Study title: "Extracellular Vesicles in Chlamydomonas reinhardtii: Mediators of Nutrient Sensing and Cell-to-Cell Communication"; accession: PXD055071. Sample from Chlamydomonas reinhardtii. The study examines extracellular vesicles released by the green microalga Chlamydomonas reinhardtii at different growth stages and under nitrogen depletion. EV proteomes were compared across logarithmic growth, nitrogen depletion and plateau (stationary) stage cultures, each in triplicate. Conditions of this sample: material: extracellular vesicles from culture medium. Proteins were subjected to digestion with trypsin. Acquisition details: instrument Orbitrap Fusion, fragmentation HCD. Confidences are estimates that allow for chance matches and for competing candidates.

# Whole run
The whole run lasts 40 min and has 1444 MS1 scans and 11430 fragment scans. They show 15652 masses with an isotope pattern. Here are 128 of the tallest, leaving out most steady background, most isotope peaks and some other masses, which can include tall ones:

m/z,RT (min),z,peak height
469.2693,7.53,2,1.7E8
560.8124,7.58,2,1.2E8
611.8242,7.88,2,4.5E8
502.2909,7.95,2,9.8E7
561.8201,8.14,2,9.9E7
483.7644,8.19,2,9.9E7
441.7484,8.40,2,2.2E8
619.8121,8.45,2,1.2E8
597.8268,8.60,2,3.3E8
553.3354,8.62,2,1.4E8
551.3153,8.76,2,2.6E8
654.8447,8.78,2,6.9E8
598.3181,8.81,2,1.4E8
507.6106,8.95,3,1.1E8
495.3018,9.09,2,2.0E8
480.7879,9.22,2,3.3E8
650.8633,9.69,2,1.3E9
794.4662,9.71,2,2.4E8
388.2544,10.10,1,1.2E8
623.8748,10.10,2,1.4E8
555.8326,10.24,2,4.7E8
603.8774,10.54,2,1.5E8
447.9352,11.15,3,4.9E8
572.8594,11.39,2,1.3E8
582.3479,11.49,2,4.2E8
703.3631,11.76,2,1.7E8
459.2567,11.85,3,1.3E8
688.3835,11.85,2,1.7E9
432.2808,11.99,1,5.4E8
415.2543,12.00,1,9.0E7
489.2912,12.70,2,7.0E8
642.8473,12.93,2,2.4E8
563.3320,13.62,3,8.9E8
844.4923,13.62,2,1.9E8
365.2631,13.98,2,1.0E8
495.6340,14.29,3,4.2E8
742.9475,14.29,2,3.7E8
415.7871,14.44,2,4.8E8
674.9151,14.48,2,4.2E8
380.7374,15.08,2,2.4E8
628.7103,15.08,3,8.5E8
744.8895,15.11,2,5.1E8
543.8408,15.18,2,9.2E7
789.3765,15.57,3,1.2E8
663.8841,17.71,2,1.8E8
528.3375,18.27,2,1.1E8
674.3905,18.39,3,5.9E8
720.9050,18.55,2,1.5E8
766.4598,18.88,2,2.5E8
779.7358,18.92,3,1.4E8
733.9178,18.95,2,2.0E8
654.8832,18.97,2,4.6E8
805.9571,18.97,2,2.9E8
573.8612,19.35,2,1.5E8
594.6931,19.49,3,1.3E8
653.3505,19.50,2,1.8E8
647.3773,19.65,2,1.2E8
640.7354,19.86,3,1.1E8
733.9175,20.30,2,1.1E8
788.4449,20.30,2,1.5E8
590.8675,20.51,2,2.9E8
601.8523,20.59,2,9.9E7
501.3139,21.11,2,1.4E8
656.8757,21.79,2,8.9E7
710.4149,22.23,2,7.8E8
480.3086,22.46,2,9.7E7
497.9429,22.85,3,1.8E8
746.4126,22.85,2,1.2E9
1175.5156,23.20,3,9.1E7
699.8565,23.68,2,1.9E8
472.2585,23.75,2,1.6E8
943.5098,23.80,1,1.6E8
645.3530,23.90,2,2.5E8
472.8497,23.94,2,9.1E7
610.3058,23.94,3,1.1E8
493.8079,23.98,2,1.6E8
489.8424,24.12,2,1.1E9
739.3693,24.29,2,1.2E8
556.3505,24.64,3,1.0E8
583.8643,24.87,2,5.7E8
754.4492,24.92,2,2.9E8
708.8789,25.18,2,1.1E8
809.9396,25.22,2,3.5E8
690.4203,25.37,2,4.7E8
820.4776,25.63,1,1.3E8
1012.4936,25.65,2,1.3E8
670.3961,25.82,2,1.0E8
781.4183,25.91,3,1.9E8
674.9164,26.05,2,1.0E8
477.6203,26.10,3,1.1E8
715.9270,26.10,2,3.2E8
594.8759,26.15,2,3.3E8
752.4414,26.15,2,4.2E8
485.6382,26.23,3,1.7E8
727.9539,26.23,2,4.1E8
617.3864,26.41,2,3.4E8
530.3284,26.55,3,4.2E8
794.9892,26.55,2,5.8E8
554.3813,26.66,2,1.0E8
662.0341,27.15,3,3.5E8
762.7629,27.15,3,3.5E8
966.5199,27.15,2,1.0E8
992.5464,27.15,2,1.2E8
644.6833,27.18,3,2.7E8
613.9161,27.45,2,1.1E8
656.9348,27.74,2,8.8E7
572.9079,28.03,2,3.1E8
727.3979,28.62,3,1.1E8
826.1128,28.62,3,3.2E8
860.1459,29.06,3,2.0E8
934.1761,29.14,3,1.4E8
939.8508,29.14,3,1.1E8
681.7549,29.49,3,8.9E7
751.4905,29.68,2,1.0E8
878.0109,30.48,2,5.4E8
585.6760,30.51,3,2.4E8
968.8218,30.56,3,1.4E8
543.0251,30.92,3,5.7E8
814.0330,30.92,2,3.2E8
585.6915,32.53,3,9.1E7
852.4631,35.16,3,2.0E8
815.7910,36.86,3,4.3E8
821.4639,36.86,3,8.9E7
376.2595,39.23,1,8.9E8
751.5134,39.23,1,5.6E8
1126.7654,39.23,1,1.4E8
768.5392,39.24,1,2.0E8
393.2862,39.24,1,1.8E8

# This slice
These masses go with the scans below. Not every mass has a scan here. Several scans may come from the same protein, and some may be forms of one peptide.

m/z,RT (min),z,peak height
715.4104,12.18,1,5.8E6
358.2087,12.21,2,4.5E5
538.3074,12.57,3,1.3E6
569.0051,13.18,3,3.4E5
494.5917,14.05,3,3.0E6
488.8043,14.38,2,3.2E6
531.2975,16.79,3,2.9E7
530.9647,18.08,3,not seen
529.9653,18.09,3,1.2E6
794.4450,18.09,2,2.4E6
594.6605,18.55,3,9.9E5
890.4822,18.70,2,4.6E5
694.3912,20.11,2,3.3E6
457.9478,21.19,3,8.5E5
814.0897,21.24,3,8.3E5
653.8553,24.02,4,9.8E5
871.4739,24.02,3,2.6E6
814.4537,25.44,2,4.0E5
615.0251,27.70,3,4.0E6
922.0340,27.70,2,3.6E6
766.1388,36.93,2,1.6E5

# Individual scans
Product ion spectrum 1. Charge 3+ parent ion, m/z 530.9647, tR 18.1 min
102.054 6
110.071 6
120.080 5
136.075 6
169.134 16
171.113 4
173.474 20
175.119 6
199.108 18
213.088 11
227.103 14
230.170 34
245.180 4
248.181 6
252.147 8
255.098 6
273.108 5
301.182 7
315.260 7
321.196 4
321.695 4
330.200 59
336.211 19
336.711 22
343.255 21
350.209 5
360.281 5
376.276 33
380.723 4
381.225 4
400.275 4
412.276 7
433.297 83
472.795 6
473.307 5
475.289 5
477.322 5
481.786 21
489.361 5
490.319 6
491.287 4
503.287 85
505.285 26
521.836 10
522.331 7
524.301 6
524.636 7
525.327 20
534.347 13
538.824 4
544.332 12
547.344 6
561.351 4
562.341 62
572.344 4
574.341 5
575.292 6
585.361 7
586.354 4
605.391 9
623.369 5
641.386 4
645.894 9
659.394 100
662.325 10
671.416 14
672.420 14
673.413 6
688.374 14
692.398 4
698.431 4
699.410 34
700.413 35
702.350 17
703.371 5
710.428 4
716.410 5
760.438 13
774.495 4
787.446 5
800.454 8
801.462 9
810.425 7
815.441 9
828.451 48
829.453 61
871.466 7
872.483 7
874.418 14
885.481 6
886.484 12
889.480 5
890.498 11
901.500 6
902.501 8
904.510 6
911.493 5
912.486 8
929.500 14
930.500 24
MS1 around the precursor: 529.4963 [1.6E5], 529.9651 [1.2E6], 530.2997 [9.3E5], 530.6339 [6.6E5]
Interpretation: (+229.16)-IC(+57.02)PVETPEGK(+229.16) at M+3
Conf.: fairly confident
From: DNA-directed RNA polymerase subunit beta N-terminal section (rpoB1, Q8HTL6)
Explained peaks: {"y1": 376.276, "y2": 433.297, "y3": 562.341, "y4": 659.394, "y4²⁺": 330.200, "y5": 760.438, "y5²⁺": 380.723, "y6": 889.480, "b1": 343.255, "b2": 503.287, "b4": 699.410, "b5": 828.451, "b6": 929.500, "y3-H2O": 544.332, "y4-H2O": 641.386, "y4-H2O²⁺": 321.196, "y6-H2O": 871.466, "b6-H2O": 911.493, "a1": 315.260, "a2": 475.289, "a3": 572.344, "a4": 671.416, "a5": 800.454, "a6": 901.500, "int TP-CO": 171.113, "int TP": 199.108, "int PE": 227.103, "immonium E": 102.054, "cleaved tag": 230.170, "y4-H2O²⁺ isotope": 321.695, "y5²⁺ isotope": 381.225, "a4 isotope": 672.420, "b4 isotope": 700.413, "a5 isotope": 801.462, "b5 isotope": 829.453, "a6 isotope": 902.501, "b6 isotope": 930.500}

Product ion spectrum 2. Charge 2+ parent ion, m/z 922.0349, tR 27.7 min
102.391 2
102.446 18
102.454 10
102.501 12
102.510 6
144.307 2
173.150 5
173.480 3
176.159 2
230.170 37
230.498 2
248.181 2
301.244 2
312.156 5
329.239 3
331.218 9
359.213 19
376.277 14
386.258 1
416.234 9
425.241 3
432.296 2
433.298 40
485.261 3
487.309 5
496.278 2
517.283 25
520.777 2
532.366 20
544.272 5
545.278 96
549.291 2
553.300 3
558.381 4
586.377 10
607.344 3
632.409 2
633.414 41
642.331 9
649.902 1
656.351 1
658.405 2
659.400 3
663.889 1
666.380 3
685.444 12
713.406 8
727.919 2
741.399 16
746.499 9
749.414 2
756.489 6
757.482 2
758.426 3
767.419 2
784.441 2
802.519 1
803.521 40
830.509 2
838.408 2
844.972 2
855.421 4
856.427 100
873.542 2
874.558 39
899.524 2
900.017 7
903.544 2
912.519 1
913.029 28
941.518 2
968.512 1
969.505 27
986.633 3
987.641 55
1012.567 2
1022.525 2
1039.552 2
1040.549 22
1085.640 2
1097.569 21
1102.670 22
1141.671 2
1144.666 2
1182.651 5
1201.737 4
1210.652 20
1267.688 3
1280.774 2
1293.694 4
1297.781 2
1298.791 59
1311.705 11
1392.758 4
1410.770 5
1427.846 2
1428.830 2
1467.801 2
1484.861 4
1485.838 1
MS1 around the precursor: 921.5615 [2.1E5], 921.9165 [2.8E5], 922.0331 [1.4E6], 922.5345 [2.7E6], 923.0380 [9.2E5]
Interpretation: (+229.16)-EGEPVDIAGITVGK(+229.16)
Conf.: confident
From: Large ribosomal subunit protein uL3c (CHLRE_48g761197v5, A8JE35)
Explained peaks: {"y1": 376.277, "y2": 433.298, "y3": 532.366, "y4": 633.414, "y5": 746.499, "y6": 803.521, "y7": 874.558, "y8": 987.641, "y9": 1102.670, "y10": 1201.737, "y11": 1298.791, "y11²⁺": 649.902, "y12": 1427.846, "y13": 1484.861, "b1": 359.213, "b2": 416.234, "b3": 545.278, "b4": 642.331, "b5": 741.399, "b6": 856.427, "b7": 969.505, "b8": 1040.549, "b9": 1097.569, "b10": 1210.652, "b11": 1311.705, "b12": 1410.770, "b13": 1467.801, "y9-NH3": 1085.640, "y11-H2O": 1280.774, "b11-H2O": 1293.694, "b12-H2O": 1392.758, "a1": 331.218, "a3": 517.283, "a5": 713.406, "a7": 941.518, "p-H2O²⁺": 913.029, "int PVD": 312.156, "int PVDI": 425.241, "int PVDIA": 496.278, "int PVDIAG": 553.300, "cleaved tag": 230.170}

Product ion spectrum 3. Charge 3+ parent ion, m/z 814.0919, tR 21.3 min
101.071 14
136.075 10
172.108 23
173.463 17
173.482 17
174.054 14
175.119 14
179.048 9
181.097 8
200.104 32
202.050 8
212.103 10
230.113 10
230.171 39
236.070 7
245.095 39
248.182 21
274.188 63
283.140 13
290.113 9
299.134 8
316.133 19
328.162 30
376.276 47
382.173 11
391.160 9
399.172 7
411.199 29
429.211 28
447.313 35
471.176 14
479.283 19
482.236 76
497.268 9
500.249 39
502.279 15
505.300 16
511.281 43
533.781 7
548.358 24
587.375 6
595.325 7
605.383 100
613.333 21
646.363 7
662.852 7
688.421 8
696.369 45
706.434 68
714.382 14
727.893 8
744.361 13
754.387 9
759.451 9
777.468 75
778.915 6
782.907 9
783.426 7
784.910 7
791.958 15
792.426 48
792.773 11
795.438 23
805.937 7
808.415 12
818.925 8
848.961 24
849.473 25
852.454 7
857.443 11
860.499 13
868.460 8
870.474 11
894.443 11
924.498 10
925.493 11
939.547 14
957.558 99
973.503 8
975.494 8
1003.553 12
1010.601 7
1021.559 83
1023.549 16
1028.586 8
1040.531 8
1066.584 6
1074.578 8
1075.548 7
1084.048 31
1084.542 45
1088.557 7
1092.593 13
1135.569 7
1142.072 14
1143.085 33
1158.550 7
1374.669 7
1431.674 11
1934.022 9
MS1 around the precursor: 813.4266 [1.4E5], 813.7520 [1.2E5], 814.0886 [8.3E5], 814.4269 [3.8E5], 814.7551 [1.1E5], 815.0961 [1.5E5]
Interpretation: (+229.16)-MYQK(+229.16)PANYELPEEDVR
Conf.: confident
From: Vacuolar protein sorting-associated protein 28 homolog (CHLRE_16g678100v5, A8J3R6)
Explained peaks: {"y1": 175.119, "y2": 274.188, "y6": 744.361, "y7": 857.443, "y12": 1431.674, "y15²⁺": 1040.531, "b4²⁺": 505.300, "b7²⁺": 646.363, "b8²⁺": 727.893, "b9²⁺": 792.426, "b10²⁺": 848.961, "b14²⁺": 1084.048, "y4-H2O": 500.249, "b9-H2O²⁺": 783.426, "b14-NH3²⁺": 1075.548, "p-NH3³⁺": 808.415, "immonium Q": 101.071, "immonium Y": 136.075, "cleaved tag": 230.171, "b14²⁺ isotope": 1084.542}

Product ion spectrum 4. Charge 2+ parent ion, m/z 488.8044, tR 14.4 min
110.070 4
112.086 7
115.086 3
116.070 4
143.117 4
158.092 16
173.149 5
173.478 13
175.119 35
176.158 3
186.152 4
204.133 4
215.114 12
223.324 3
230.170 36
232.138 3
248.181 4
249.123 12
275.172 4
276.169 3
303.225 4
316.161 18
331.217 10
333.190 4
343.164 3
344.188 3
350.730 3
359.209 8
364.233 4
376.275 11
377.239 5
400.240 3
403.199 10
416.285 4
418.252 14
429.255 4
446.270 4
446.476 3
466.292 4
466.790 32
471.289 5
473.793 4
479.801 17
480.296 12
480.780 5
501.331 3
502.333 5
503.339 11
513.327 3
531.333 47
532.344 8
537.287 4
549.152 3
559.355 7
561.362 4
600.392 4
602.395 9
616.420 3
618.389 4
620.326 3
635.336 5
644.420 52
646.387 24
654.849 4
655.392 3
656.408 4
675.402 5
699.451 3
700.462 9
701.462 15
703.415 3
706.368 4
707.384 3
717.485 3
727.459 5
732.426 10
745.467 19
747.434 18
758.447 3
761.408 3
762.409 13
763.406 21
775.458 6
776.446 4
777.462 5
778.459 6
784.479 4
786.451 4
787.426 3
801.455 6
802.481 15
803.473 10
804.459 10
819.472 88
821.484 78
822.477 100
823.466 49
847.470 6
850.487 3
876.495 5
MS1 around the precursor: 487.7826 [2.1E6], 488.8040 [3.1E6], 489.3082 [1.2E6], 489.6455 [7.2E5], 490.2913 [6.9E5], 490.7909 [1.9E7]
Interpretation: (+229.16)-TSLLTGR
Conf.: confident
From: Sulfatase N-terminal domain-containing protein (CHLRE_02g085850v5, A0A2K3E0V8)
Explained peaks: {"y1": 175.119, "y2": 232.138, "y3": 333.190, "y4": 446.270, "y5": 559.355, "y6": 646.387, "b1": 331.217, "b2": 418.252, "b3": 531.333, "b4": 644.420, "b5": 745.467, "b6": 802.481, "y1-NH3": 158.092, "y2-NH3": 215.114, "y3-NH3": 316.161, "b2-H2O": 400.240, "b3-H2O": 513.327, "b5-H2O": 727.459, "b6-H2O": 784.479, "a1": 303.225, "a3": 503.339, "a4": 616.420, "p-H2O²⁺": 479.801, "p-NH3²⁺": 480.296, "immonium R-NH3": 112.086, "cleaved tag": 230.170}

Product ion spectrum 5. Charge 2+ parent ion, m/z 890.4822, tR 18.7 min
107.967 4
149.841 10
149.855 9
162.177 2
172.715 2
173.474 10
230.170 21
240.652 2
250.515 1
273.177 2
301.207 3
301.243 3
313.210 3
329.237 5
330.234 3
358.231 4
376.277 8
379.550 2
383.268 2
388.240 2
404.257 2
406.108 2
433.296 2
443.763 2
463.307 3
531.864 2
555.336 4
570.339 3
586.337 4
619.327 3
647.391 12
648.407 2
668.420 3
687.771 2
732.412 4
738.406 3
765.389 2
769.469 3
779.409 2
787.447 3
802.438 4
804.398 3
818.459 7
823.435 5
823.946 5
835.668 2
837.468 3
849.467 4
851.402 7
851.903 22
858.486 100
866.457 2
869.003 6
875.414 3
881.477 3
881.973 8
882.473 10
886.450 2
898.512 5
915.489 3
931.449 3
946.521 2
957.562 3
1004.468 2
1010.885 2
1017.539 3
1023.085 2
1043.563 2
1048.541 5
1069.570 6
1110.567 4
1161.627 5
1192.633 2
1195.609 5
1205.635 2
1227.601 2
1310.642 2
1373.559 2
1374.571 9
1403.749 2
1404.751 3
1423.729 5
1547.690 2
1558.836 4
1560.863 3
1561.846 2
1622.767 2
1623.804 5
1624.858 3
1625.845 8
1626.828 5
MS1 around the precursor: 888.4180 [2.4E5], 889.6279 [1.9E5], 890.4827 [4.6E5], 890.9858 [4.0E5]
Interpretation: (+229.16)-M(+15.99)LELTEGNPSSK(+229.16)
Conf.: fairly confident
From: DNA-directed RNA polymerase subunit beta N-terminal section (rpoB1, Q8HTL6)
Explained peaks: {"y1": 376.277, "y2": 463.307, "y4": 647.391, "y6": 818.459, "y8": 1048.541, "y9": 1161.627, "y11": 1403.749, "b3": 619.327, "b4": 732.412, "b3-CH4SO": 555.336, "b4-CH4SO": 668.420, "b8-CH4SO": 1069.570, "p-CH4SO²⁺": 858.486, "p-H2O²⁺": 881.477, "p-NH3²⁺": 881.973, "cleaved tag": 230.170, "p-NH3²⁺ isotope": 882.473, "y11 isotope": 1404.751}

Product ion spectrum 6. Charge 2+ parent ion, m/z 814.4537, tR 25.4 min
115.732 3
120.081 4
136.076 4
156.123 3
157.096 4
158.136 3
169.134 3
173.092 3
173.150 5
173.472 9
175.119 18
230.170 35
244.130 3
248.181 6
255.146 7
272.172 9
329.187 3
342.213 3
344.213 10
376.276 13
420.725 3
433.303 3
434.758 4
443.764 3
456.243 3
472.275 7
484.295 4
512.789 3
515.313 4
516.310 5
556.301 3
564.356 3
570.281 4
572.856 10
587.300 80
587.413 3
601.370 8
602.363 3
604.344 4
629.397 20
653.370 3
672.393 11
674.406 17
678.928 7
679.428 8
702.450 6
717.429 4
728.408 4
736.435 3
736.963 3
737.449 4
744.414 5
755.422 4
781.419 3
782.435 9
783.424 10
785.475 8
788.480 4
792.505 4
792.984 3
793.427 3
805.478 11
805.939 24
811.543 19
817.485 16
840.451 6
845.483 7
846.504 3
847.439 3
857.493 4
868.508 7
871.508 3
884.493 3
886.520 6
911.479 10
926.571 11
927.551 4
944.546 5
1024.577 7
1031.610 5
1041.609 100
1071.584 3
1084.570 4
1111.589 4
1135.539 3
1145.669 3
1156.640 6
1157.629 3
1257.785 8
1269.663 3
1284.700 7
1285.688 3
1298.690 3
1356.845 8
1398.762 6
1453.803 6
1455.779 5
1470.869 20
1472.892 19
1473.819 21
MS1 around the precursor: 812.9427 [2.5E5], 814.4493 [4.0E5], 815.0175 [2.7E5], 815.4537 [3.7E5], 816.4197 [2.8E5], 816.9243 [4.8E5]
Interpretation: (+229.16)-NQDPVGALSSALAR
Conf.: confident
From: 1-deoxy-D-xylulose-5-phosphate synthase (dxs, O81954)
Explained peaks: {"y1": 175.119, "y6": 604.344, "y7": 717.429, "y9": 845.483, "y10": 944.546, "y11": 1041.609, "y12": 1156.640, "y13": 1284.700, "b1": 344.213, "b2": 472.275, "b3": 587.300, "b5": 783.424, "b6": 840.451, "b7": 911.479, "b8": 1024.577, "b9": 1111.589, "b11": 1269.663, "b13": 1453.803, "y3-NH3": 342.213, "y11-NH3²⁺": 512.789, "b3-NH3": 570.281, "p-NH3²⁺": 805.939, "cleaved tag": 230.170}

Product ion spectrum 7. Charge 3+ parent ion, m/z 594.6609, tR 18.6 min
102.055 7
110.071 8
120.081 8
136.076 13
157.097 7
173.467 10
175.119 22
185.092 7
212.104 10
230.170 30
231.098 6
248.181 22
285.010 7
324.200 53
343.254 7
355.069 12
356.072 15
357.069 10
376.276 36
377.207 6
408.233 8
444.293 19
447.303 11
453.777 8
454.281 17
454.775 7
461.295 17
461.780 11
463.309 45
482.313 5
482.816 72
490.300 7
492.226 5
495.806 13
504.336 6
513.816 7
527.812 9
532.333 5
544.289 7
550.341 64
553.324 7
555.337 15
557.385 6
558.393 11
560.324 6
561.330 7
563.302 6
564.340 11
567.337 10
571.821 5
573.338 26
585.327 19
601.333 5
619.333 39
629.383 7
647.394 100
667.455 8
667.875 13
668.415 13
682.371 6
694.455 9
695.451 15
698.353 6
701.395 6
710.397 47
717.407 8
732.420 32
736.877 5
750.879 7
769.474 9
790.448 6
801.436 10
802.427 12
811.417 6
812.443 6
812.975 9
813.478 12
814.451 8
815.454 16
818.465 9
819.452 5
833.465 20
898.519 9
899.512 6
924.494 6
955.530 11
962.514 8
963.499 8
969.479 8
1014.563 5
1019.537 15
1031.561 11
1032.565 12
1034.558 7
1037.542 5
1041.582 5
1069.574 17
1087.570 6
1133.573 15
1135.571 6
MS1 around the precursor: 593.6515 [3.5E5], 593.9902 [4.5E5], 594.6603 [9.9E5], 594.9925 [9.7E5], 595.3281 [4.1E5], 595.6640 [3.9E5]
Interpretation: (+229.16)-M(+15.99)LELTEGNPSSK(+229.16) at M+2
Conf.: confident
From: DNA-directed RNA polymerase subunit beta N-terminal section (rpoB1, Q8HTL6)
Explained peaks: {"y1": 376.276, "y2": 463.309, "y3": 550.341, "y4": 647.394, "y4²⁺": 324.200, "y6": 818.465, "b1": 377.207, "b3": 619.333, "b4": 732.420, "b5": 833.465, "b6": 962.514, "b7": 1019.537, "b8": 1133.573, "y3-H2O": 532.333, "y4-H2O": 629.383, "y6-NH3": 801.436, "b3-CH4SO": 555.337, "b4-CH4SO": 668.415, "b5-H2O": 815.454, "b7-CH4SO": 955.530, "b8-CH4SO": 1069.574, "immonium E": 102.055, "cleaved tag": 230.170}

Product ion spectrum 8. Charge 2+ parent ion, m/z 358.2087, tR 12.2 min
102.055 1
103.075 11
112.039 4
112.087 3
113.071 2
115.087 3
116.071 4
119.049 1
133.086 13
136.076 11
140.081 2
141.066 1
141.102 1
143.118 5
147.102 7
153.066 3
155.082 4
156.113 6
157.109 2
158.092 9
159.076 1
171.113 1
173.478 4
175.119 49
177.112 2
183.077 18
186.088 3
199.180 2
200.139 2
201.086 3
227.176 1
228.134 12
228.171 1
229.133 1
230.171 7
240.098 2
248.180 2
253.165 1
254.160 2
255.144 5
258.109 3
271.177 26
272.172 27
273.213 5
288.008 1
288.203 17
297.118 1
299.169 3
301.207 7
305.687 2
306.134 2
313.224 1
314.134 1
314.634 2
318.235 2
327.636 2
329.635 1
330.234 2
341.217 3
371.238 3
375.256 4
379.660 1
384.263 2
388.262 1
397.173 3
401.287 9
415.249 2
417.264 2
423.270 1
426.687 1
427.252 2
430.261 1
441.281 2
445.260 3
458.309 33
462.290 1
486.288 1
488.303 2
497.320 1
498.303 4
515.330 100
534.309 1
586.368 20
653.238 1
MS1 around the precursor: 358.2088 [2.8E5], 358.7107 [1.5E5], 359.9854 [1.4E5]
Interpretation: (+42.01)-SAGGILR
Conf.: confident
From: 3-oxoacyl-[acyl-carrier-protein] reductase (CHLRE_12g495850v5, A8JDL8)
Explained peaks: {"y1": 175.119, "y2": 288.203, "y3": 401.287, "y4": 458.309, "y5": 515.330, "y6": 586.368, "b2": 201.086, "b3": 258.109, "y1-H2O": 157.109, "y1-NH3": 158.092, "y2-NH3": 271.177, "y3-NH3": 384.263, "y4-NH3": 441.281, "y5-NH3": 498.303, "b2-H2O": 183.077, "b3-H2O": 240.098, "b4-H2O": 297.118, "a1": 102.055, "int GI-CO": 143.118, "int GI": 171.113, "int AGG": 186.088, "int IL-CO": 199.180, "int IL": 227.176, "int GGI": 228.134, "int AGGI": 299.169, "int GGIL": 341.217, "immonium R-NH3": 112.087}

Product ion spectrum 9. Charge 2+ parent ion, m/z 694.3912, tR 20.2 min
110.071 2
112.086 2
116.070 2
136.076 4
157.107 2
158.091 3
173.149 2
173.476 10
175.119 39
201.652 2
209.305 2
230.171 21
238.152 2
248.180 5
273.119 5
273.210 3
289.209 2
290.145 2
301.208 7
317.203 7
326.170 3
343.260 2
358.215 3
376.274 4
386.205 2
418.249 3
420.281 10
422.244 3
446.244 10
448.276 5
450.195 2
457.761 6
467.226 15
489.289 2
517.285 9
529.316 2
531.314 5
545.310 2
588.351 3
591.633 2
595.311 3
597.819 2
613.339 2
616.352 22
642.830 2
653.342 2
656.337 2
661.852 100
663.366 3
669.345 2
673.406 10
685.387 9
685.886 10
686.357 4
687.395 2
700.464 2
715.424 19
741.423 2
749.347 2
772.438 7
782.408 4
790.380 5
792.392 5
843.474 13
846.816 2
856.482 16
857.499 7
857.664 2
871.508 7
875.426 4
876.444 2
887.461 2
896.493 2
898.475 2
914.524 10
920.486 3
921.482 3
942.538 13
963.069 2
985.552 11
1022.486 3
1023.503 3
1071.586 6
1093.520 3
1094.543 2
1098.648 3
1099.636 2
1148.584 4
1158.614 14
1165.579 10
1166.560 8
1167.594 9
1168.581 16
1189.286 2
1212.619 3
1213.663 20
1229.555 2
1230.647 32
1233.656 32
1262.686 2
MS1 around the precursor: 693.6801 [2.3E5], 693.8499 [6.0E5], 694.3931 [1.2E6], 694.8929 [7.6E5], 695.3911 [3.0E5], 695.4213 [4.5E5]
Interpretation: (+229.16)-SEAVVQAALDR
Conf.: confident
From: MDR-like ABC transporter (CHLRE_17g725200v5, A0A2K3CQM8)
Explained peaks: {"y1": 175.119, "y2": 290.145, "y5": 545.310, "y7": 772.438, "y8": 871.508, "y9": 942.538, "y10": 1071.586, "b1": 317.203, "b2": 446.244, "b3": 517.285, "b4": 616.352, "b5": 715.424, "b6": 843.474, "b7": 914.524, "b8": 985.552, "b9": 1098.648, "b10": 1213.663, "y1-H2O": 157.107, "y1-NH3": 158.091, "y2-NH3": 273.119, "y3-NH3": 386.205, "y6-NH3": 656.337, "b7-H2O": 896.493, "a1": 289.209, "a2": 418.249, "a3": 489.289, "p-H2O²⁺": 685.387, "p-NH3²⁺": 685.886, "immonium R-NH3": 112.086, "cleaved tag": 230.171}

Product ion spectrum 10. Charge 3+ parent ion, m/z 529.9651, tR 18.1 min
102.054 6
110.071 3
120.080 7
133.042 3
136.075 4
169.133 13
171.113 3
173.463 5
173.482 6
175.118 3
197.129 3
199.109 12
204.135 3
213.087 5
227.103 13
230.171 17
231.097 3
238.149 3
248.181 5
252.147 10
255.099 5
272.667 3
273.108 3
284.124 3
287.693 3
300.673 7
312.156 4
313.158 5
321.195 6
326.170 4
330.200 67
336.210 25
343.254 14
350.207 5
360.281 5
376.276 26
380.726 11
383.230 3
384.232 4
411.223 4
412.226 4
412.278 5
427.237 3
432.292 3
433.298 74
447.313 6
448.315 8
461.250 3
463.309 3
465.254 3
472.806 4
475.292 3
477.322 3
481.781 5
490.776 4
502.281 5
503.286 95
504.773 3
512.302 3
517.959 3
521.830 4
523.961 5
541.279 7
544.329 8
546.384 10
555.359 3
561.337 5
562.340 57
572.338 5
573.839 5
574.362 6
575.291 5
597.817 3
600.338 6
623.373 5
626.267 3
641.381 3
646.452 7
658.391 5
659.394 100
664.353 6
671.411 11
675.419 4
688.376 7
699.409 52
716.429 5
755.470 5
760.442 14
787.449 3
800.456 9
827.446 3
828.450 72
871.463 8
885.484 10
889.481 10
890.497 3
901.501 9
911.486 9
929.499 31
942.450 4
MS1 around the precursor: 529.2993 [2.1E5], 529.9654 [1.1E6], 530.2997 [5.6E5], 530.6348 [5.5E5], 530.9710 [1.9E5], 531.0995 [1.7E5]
Interpretation: (+229.16)-IC(+57.02)PVETPEGK(+229.16)
Conf.: confident
From: DNA-directed RNA polymerase subunit beta N-terminal section (rpoB1, Q8HTL6)
Explained peaks: {"y1": 376.276, "y2": 433.298, "y3": 562.340, "y4": 659.394, "y4²⁺": 330.200, "y5": 760.442, "y5²⁺": 380.726, "y6": 889.481, "b1": 343.254, "b2": 503.286, "b3": 600.338, "b4": 699.409, "b5": 828.450, "b6": 929.499, "y3-H2O": 544.329, "y3-H2O²⁺": 272.667, "y4-H2O": 641.381, "y4-H2O²⁺": 321.195, "b6-H2O": 911.486, "a2": 475.292, "a3": 572.338, "a4": 671.411, "a5": 800.456, "a6": 901.501, "p-H2O³⁺": 523.961, "int PV-CO": 169.133, "int TP-CO": 171.113, "int PV": 197.129, "int TP": 199.109, "int ET-H2O": 213.087, "int PE": 227.103, "int ET": 231.097, "int PEG": 284.124, "int PVE": 326.170, "immonium E": 102.054, "immonium C(cam)": 133.042, "cleaved tag": 230.171}

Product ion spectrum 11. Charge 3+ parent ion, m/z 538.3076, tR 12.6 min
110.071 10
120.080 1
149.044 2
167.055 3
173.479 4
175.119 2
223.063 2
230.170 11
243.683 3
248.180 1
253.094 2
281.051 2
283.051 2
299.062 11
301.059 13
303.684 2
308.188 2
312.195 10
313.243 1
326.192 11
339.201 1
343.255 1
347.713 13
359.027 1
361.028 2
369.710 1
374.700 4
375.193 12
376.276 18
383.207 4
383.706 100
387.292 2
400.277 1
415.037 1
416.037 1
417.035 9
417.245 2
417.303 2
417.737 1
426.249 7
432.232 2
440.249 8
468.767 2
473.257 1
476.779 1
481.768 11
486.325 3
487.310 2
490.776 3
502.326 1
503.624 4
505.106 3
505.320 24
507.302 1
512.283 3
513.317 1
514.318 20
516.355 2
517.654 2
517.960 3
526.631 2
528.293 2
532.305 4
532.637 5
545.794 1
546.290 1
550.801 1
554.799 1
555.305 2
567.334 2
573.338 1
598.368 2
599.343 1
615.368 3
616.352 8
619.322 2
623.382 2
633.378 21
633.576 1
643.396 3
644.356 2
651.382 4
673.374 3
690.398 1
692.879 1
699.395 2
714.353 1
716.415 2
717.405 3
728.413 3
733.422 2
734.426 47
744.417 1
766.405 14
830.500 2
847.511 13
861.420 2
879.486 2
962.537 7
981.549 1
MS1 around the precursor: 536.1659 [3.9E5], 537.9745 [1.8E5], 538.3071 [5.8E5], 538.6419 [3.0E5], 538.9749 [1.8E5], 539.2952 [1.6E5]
Interpretation: (+229.16)-LGNHDITQEK(+229.16)
Conf.: confident
From: Sulfatase N-terminal domain-containing protein (CHLRE_02g085850v5, A0A2K3E0V8)
Explained peaks: {"y1": 376.276, "y2": 505.320, "y3": 633.378, "y4": 734.426, "y5": 847.511, "y6": 962.537, "y6²⁺": 481.768, "b1": 343.255, "b2": 400.277, "b3": 514.318, "b4": 651.382, "b4²⁺": 326.192, "b5": 766.405, "b5²⁺": 383.706, "b6": 879.486, "b6²⁺": 440.249, "b7²⁺": 490.776, "b8²⁺": 554.799, "b9²⁺": 619.322, "y2-H2O": 487.310, "y3-H2O": 615.368, "y3-NH3": 616.352, "y3-H2O²⁺": 308.188, "y4-H2O": 716.415, "y4-NH3": 717.405, "y6-NH3²⁺": 473.257, "b5-H2O²⁺": 374.700, "b5-NH3²⁺": 375.193, "b8-H2O²⁺": 545.794, "b8-NH3²⁺": 546.290, "a3": 486.325, "a4": 623.382, "p-H2O³⁺": 532.305, "p-NH3³⁺": 532.637, "int HD": 253.094, "immonium H": 110.071, "cleaved tag": 230.170, "b8²⁺ isotope": 555.305}

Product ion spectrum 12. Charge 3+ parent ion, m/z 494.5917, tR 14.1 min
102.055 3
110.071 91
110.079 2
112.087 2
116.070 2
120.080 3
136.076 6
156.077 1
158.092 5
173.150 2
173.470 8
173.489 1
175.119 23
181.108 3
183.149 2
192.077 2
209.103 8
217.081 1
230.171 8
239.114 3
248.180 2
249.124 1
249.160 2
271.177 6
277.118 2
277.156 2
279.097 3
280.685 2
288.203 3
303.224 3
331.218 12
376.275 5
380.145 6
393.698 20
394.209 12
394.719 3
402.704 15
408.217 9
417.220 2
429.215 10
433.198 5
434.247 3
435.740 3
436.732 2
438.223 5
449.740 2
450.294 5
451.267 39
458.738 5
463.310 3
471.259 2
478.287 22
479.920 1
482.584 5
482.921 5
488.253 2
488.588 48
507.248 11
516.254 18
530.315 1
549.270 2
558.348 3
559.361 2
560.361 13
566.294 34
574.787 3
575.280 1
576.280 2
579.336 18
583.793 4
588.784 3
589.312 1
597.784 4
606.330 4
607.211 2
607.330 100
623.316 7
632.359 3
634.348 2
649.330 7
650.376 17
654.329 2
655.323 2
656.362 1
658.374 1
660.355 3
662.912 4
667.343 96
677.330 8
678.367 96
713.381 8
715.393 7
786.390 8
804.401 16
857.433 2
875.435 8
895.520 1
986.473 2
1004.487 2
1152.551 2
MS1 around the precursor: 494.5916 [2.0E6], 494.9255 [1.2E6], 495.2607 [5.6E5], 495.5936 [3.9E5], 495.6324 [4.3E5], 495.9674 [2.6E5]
Interpretation: (+229.16)-TFEAHTDYIR
Conf.: confident
From: Coatomer subunit beta' (CHLRE_02g118500v5, A8JGS8)
Explained peaks: {"y1": 175.119, "y2": 288.203, "y3": 451.267, "y4": 566.294, "y5": 667.343, "y6": 804.401, "y6²⁺": 402.704, "y7": 875.435, "y7²⁺": 438.223, "y8": 1004.487, "y9²⁺": 576.280, "b1": 331.218, "b2": 478.287, "b3": 607.330, "b4": 678.367, "b5²⁺": 408.217, "b6²⁺": 458.738, "b7²⁺": 516.254, "b8²⁺": 597.784, "b9²⁺": 654.329, "y1-NH3": 158.092, "y2-NH3": 271.177, "y4-NH3": 549.270, "y5-H2O": 649.330, "y6-H2O": 786.390, "y6-H2O²⁺": 393.698, "y7-H2O": 857.433, "y7-H2O²⁺": 429.215, "y8-H2O": 986.473, "b4-H2O": 660.355, "b6-H2O²⁺": 449.740, "b7-H2O²⁺": 507.248, "b8-H2O²⁺": 588.784, "a1": 303.224, "a2": 450.294, "a3": 579.336, "a4": 650.376, "p-H2O³⁺": 488.588, "int AH-CO": 181.108, "int AH": 209.103, "int TD": 217.081, "int HT": 239.114, "int FE-CO": 249.124, "int YI-CO": 249.160, "int FE": 277.118, "int YI": 277.156, "int DY": 279.097, "int TDY": 380.145, "immonium E": 102.055, "immonium H": 110.071, "immonium R-NH3": 112.087, "immonium F": 120.080, "immonium Y": 136.076, "cleaved tag": 230.171}

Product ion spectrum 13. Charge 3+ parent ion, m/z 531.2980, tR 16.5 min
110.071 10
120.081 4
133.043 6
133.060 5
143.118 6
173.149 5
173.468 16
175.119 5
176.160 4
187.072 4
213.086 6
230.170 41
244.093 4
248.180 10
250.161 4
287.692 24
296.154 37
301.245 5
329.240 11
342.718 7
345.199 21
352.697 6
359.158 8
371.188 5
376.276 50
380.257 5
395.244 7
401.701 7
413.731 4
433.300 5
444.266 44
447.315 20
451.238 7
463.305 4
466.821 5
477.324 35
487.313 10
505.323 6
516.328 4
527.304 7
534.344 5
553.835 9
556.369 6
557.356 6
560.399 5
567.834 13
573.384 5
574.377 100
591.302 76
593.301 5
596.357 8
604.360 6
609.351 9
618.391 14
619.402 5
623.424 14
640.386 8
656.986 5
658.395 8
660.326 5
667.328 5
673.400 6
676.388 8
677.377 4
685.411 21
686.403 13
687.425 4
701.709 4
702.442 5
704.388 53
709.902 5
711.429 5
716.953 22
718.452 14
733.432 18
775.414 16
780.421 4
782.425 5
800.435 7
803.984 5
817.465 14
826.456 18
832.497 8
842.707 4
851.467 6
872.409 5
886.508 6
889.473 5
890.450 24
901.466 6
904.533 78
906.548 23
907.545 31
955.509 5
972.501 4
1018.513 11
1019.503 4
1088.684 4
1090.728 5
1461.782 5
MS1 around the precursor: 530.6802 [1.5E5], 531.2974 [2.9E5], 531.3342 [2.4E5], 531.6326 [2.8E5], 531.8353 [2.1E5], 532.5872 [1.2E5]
Interpretation: (+229.16)-DVM(+15.99)LADQPTK(+229.16)
Conf.: confident
From: 3-oxoacyl-[acyl-carrier-protein] reductase (CHLRE_12g495850v5, A8JDL8)
Explained peaks: {"y1": 376.276, "y2": 477.324, "y3": 574.377, "y3²⁺": 287.692, "y4": 702.442, "y5": 817.465, "b1": 345.199, "b2": 444.266, "b3": 591.302, "b4": 704.388, "b5": 775.414, "b6": 890.450, "b7": 1018.513, "y3-H2O": 556.369, "y3-NH3": 557.356, "y4-NH3": 685.411, "y4-H2O²⁺": 342.718, "y5-NH3": 800.435, "b3-CH4SO": 527.304, "b4-CH4SO": 640.386, "b5-CH4SO": 711.429, "b6-CH4SO": 826.456, "a4": 676.388, "int AD": 187.072, "int DQ": 244.093, "cleaved tag": 230.170}

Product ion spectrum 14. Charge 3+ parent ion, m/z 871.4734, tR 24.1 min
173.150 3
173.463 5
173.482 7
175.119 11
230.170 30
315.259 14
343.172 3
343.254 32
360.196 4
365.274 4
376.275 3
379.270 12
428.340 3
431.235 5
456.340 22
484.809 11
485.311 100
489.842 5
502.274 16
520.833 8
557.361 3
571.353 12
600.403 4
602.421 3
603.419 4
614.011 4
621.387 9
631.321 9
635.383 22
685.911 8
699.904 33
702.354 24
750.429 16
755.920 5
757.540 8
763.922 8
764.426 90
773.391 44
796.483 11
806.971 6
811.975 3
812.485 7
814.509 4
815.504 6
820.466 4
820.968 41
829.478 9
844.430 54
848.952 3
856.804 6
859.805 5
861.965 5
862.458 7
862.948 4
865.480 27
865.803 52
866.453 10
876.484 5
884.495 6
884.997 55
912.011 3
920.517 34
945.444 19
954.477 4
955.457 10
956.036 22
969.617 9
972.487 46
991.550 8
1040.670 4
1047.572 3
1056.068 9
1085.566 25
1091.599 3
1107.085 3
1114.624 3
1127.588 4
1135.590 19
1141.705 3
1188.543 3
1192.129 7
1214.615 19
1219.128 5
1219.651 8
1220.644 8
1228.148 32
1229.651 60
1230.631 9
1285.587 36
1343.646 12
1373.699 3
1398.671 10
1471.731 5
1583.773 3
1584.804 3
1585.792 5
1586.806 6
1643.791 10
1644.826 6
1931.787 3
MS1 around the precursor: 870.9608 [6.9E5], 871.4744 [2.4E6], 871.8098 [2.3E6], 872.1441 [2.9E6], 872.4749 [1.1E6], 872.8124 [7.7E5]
Interpretation: (+229.16)-IGK(+229.16)PDATQEELQAAAEAANAR
Conf.: confident
From: MDR-like ABC transporter (CHLRE_17g725200v5, A0A2K3CQM8)
Explained peaks: {"y1": 175.119, "y3": 360.196, "y4": 431.235, "y5": 502.274, "y6": 631.321, "y7": 702.354, "y8": 773.391, "y9": 844.430, "y10": 972.487, "y11": 1085.566, "y12": 1214.615, "y13": 1343.646, "y14": 1471.731, "y16": 1643.791, "y19²⁺": 1107.085, "y20²⁺": 1135.590, "b1": 343.254, "b3": 757.540, "b3²⁺": 379.270, "b5": 969.617, "b5²⁺": 485.311, "b6²⁺": 520.833, "b7": 1141.705, "b7²⁺": 571.353, "b8²⁺": 635.383, "b9²⁺": 699.904, "b10²⁺": 764.426, "b11²⁺": 820.968, "b12²⁺": 884.997, "b13²⁺": 920.517, "b14²⁺": 956.036, "b15²⁺": 991.550, "b16²⁺": 1056.068, "b17²⁺": 1091.599, "b20²⁺": 1219.651, "y3-NH3": 343.172, "y10-H2O": 954.477, "y10-NH3": 955.457, "b10-NH3²⁺": 755.920, "b12-NH3²⁺": 876.484, "b13-NH3²⁺": 912.011, "b16-NH3²⁺": 1047.572, "a1": 315.259, "p-H2O³⁺": 865.480, "p-NH3³⁺": 865.803, "cleaved tag": 230.170}
Apparently also in the isolation window: (+229.16)-ILPQDGFNYSTTR, charge 2, m/z 870.96; its peaks: b2 456.340, b5 796.483, y8 945.444, y11 1285.587, y12 1398.671

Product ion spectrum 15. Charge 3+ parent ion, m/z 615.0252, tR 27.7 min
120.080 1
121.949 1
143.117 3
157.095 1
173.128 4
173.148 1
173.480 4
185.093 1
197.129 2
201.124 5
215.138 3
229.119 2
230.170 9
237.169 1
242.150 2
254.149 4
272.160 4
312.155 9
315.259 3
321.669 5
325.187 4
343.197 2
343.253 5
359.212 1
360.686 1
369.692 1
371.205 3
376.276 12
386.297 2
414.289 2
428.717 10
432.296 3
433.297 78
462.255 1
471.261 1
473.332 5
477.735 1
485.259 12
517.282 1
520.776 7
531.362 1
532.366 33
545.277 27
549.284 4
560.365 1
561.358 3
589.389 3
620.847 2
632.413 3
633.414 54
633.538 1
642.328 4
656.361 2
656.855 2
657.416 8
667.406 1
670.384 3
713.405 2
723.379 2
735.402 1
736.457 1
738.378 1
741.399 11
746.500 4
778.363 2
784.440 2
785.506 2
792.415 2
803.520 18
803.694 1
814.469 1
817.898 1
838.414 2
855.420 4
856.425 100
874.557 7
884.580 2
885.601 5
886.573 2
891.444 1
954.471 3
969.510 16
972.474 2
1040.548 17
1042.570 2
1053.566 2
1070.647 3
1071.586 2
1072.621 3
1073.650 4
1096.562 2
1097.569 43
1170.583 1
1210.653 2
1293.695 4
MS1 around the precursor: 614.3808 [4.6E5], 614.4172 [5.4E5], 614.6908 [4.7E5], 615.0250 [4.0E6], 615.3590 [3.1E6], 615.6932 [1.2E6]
The same neutral mass as scan 2, at another charge and at about the same time. Shared peaks include that scan's b10, y1, y2, y3, y4, y5, y6 and y7.
Interpretation: (+229.16)-EGEPVDIAGITVGK(+229.16)
Conf.: confident
From: Large ribosomal subunit protein uL3c (CHLRE_48g761197v5, A8JE35)
Explained peaks: {"y1": 376.276, "y2": 433.297, "y3": 532.366, "y4": 633.414, "y5": 746.500, "y6": 803.520, "y7": 874.557, "b1": 359.212, "b3": 545.277, "b4": 642.328, "b5": 741.399, "b6": 856.425, "b7": 969.510, "b8": 1040.548, "b9": 1097.569, "b10": 1210.653, "y6-H2O": 785.506, "b6-H2O": 838.414, "b11-H2O": 1293.695, "a3": 517.282, "a5": 713.405, "int VG": 157.095, "int TV-CO": 173.128, "int PV": 197.129, "int TV": 201.124, "int IT": 215.138, "int DI": 229.119, "int IAG": 242.150, "int GIT-H2O": 254.149, "int GIT": 272.160, "int PVD": 312.155, "int AGIT": 343.197, "cleaved tag": 230.170}

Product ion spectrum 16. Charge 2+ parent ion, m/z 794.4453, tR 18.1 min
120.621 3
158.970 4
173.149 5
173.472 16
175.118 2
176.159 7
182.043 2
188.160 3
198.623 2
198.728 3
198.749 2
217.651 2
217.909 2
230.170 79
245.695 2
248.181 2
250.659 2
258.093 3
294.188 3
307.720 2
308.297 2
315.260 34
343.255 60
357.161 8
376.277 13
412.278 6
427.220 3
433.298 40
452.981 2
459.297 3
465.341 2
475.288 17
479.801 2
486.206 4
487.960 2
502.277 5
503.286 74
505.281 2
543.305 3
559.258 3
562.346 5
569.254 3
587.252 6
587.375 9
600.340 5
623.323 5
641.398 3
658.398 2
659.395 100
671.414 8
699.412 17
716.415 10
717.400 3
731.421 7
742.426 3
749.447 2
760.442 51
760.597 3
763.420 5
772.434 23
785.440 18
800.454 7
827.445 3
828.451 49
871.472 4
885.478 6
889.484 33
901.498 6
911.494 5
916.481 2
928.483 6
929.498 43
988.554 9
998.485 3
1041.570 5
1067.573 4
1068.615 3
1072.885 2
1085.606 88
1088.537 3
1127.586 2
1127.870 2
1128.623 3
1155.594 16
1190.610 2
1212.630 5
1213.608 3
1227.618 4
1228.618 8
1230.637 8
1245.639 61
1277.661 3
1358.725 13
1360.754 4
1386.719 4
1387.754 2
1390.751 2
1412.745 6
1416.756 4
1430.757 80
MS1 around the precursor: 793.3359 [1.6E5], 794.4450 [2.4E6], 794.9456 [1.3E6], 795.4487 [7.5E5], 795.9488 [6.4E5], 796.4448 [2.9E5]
The same neutral mass as scan 10, in a different charge state and at about the same time. Recurring here: scan 10's b5, b6, y1, y2, y3, y4, y5 and y6.
Interpretation: (+229.16)-IC(+57.02)PVETPEGK(+229.16)
Conf.: confident
From: DNA-directed RNA polymerase subunit beta N-terminal section (rpoB1, Q8HTL6)
Explained peaks: {"y1": 376.277, "y2": 433.298, "y3": 562.346, "y4": 659.395, "y5": 760.442, "y6": 889.484, "y7": 988.554, "y8": 1085.606, "y8²⁺": 543.305, "y9": 1245.639, "y9²⁺": 623.323, "b1": 343.255, "b2": 503.286, "b3": 600.340, "b4": 699.412, "b5": 828.451, "b6": 929.498, "b8": 1155.594, "y5-H2O": 742.426, "y6-H2O": 871.472, "y9-H2O": 1227.618, "y9-NH3": 1228.618, "b6-H2O": 911.494, "a1": 315.260, "a2": 475.288, "a4": 671.414, "a5": 800.454, "a6": 901.498, "p-H2O²⁺": 785.440, "int C(+57.02)P": 258.093, "int C(+57.02)PV": 357.161, "int PVET": 427.220, "int C(+57.02)PVE": 486.206, "cleaved tag": 230.170}

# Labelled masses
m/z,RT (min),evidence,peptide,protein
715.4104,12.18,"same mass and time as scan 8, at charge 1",(+42.01)-SAGGILR,3-oxoacyl-[acyl-carrier-protein] reductase (A8JDL8)
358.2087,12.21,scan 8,(+42.01)-SAGGILR,3-oxoacyl-[acyl-carrier-protein] reductase (A8JDL8)
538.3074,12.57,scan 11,(+229.16)-LGNHDITQEK(+229.16),Sulfatase N-terminal domain-containing protein (A0A2K3E0V8)
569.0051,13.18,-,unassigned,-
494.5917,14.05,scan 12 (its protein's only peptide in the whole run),(+229.16)-TFEAHTDYIR,Coatomer subunit beta' (A8JGS8) (rests on one peptide)
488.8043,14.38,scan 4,(+229.16)-TSLLTGR,Sulfatase N-terminal domain-containing protein (A0A2K3E0V8)
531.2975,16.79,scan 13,(+229.16)-DVM(+15.99)LADQPTK(+229.16),3-oxoacyl-[acyl-carrier-protein] reductase (A8JDL8)
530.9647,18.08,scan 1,(+229.16)-IC(+57.02)PVETPEGK(+229.16) at M+3,rpoB1
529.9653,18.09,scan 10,(+229.16)-IC(+57.02)PVETPEGK(+229.16),rpoB1
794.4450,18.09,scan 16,(+229.16)-IC(+57.02)PVETPEGK(+229.16),rpoB1
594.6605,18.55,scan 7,(+229.16)-M(+15.99)LELTEGNPSSK(+229.16) at M+2,rpoB1
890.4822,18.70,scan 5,(+229.16)-M(+15.99)LELTEGNPSSK(+229.16),rpoB1
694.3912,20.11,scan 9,(+229.16)-SEAVVQAALDR,MDR-like ABC transporter (A0A2K3CQM8)
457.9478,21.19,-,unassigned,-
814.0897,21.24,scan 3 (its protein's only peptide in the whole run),(+229.16)-MYQK(+229.16)PANYELPEEDVR,Vacuolar protein sorting-associated protein 28 homolog (A8J3R6) (rests on one peptide)
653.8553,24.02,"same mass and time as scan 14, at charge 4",(+229.16)-IGK(+229.16)PDATQEELQAAAEAANAR,MDR-like ABC transporter (A0A2K3CQM8)
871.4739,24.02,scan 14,(+229.16)-IGK(+229.16)PDATQEELQAAAEAANAR,MDR-like ABC transporter (A0A2K3CQM8)
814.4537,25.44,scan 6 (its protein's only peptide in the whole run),(+229.16)-NQDPVGALSSALAR,dxs (rests on one peptide)
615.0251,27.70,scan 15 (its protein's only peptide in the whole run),(+229.16)-EGEPVDIAGITVGK(+229.16),Large ribosomal subunit protein uL3c (A8JE35) (rests on one peptide)
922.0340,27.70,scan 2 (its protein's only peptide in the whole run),(+229.16)-EGEPVDIAGITVGK(+229.16),Large ribosomal subunit protein uL3c (A8JE35) (rests on one peptide)
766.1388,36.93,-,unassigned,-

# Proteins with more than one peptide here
- Scans 1, 5, 7, 10 and 16: 2 peptides of DNA-directed RNA polymerase subunit beta N-terminal section (rpoB1, Q8HTL6). These scans cover residues 374-385 and 640-649 of its 822 residues.
- Scans 4 and 11: 2 peptides of Sulfatase N-terminal domain-containing protein (CHLRE_02g085850v5, A0A2K3E0V8). These scans cover residues 86-92 and 374-383 of its 1040 residues.
- Scans 8 and 13: 2 peptides of 3-oxoacyl-[acyl-carrier-protein] reductase (CHLRE_12g495850v5, A8JDL8). These scans cover residues 2-8 and 220-229 of its 266 residues.
- Scans 9 and 14: 2 peptides of MDR-like ABC transporter (CHLRE_17g725200v5, A0A2K3CQM8). These scans cover residues 1261-1281 and 1336-1346 of its 1419 residues.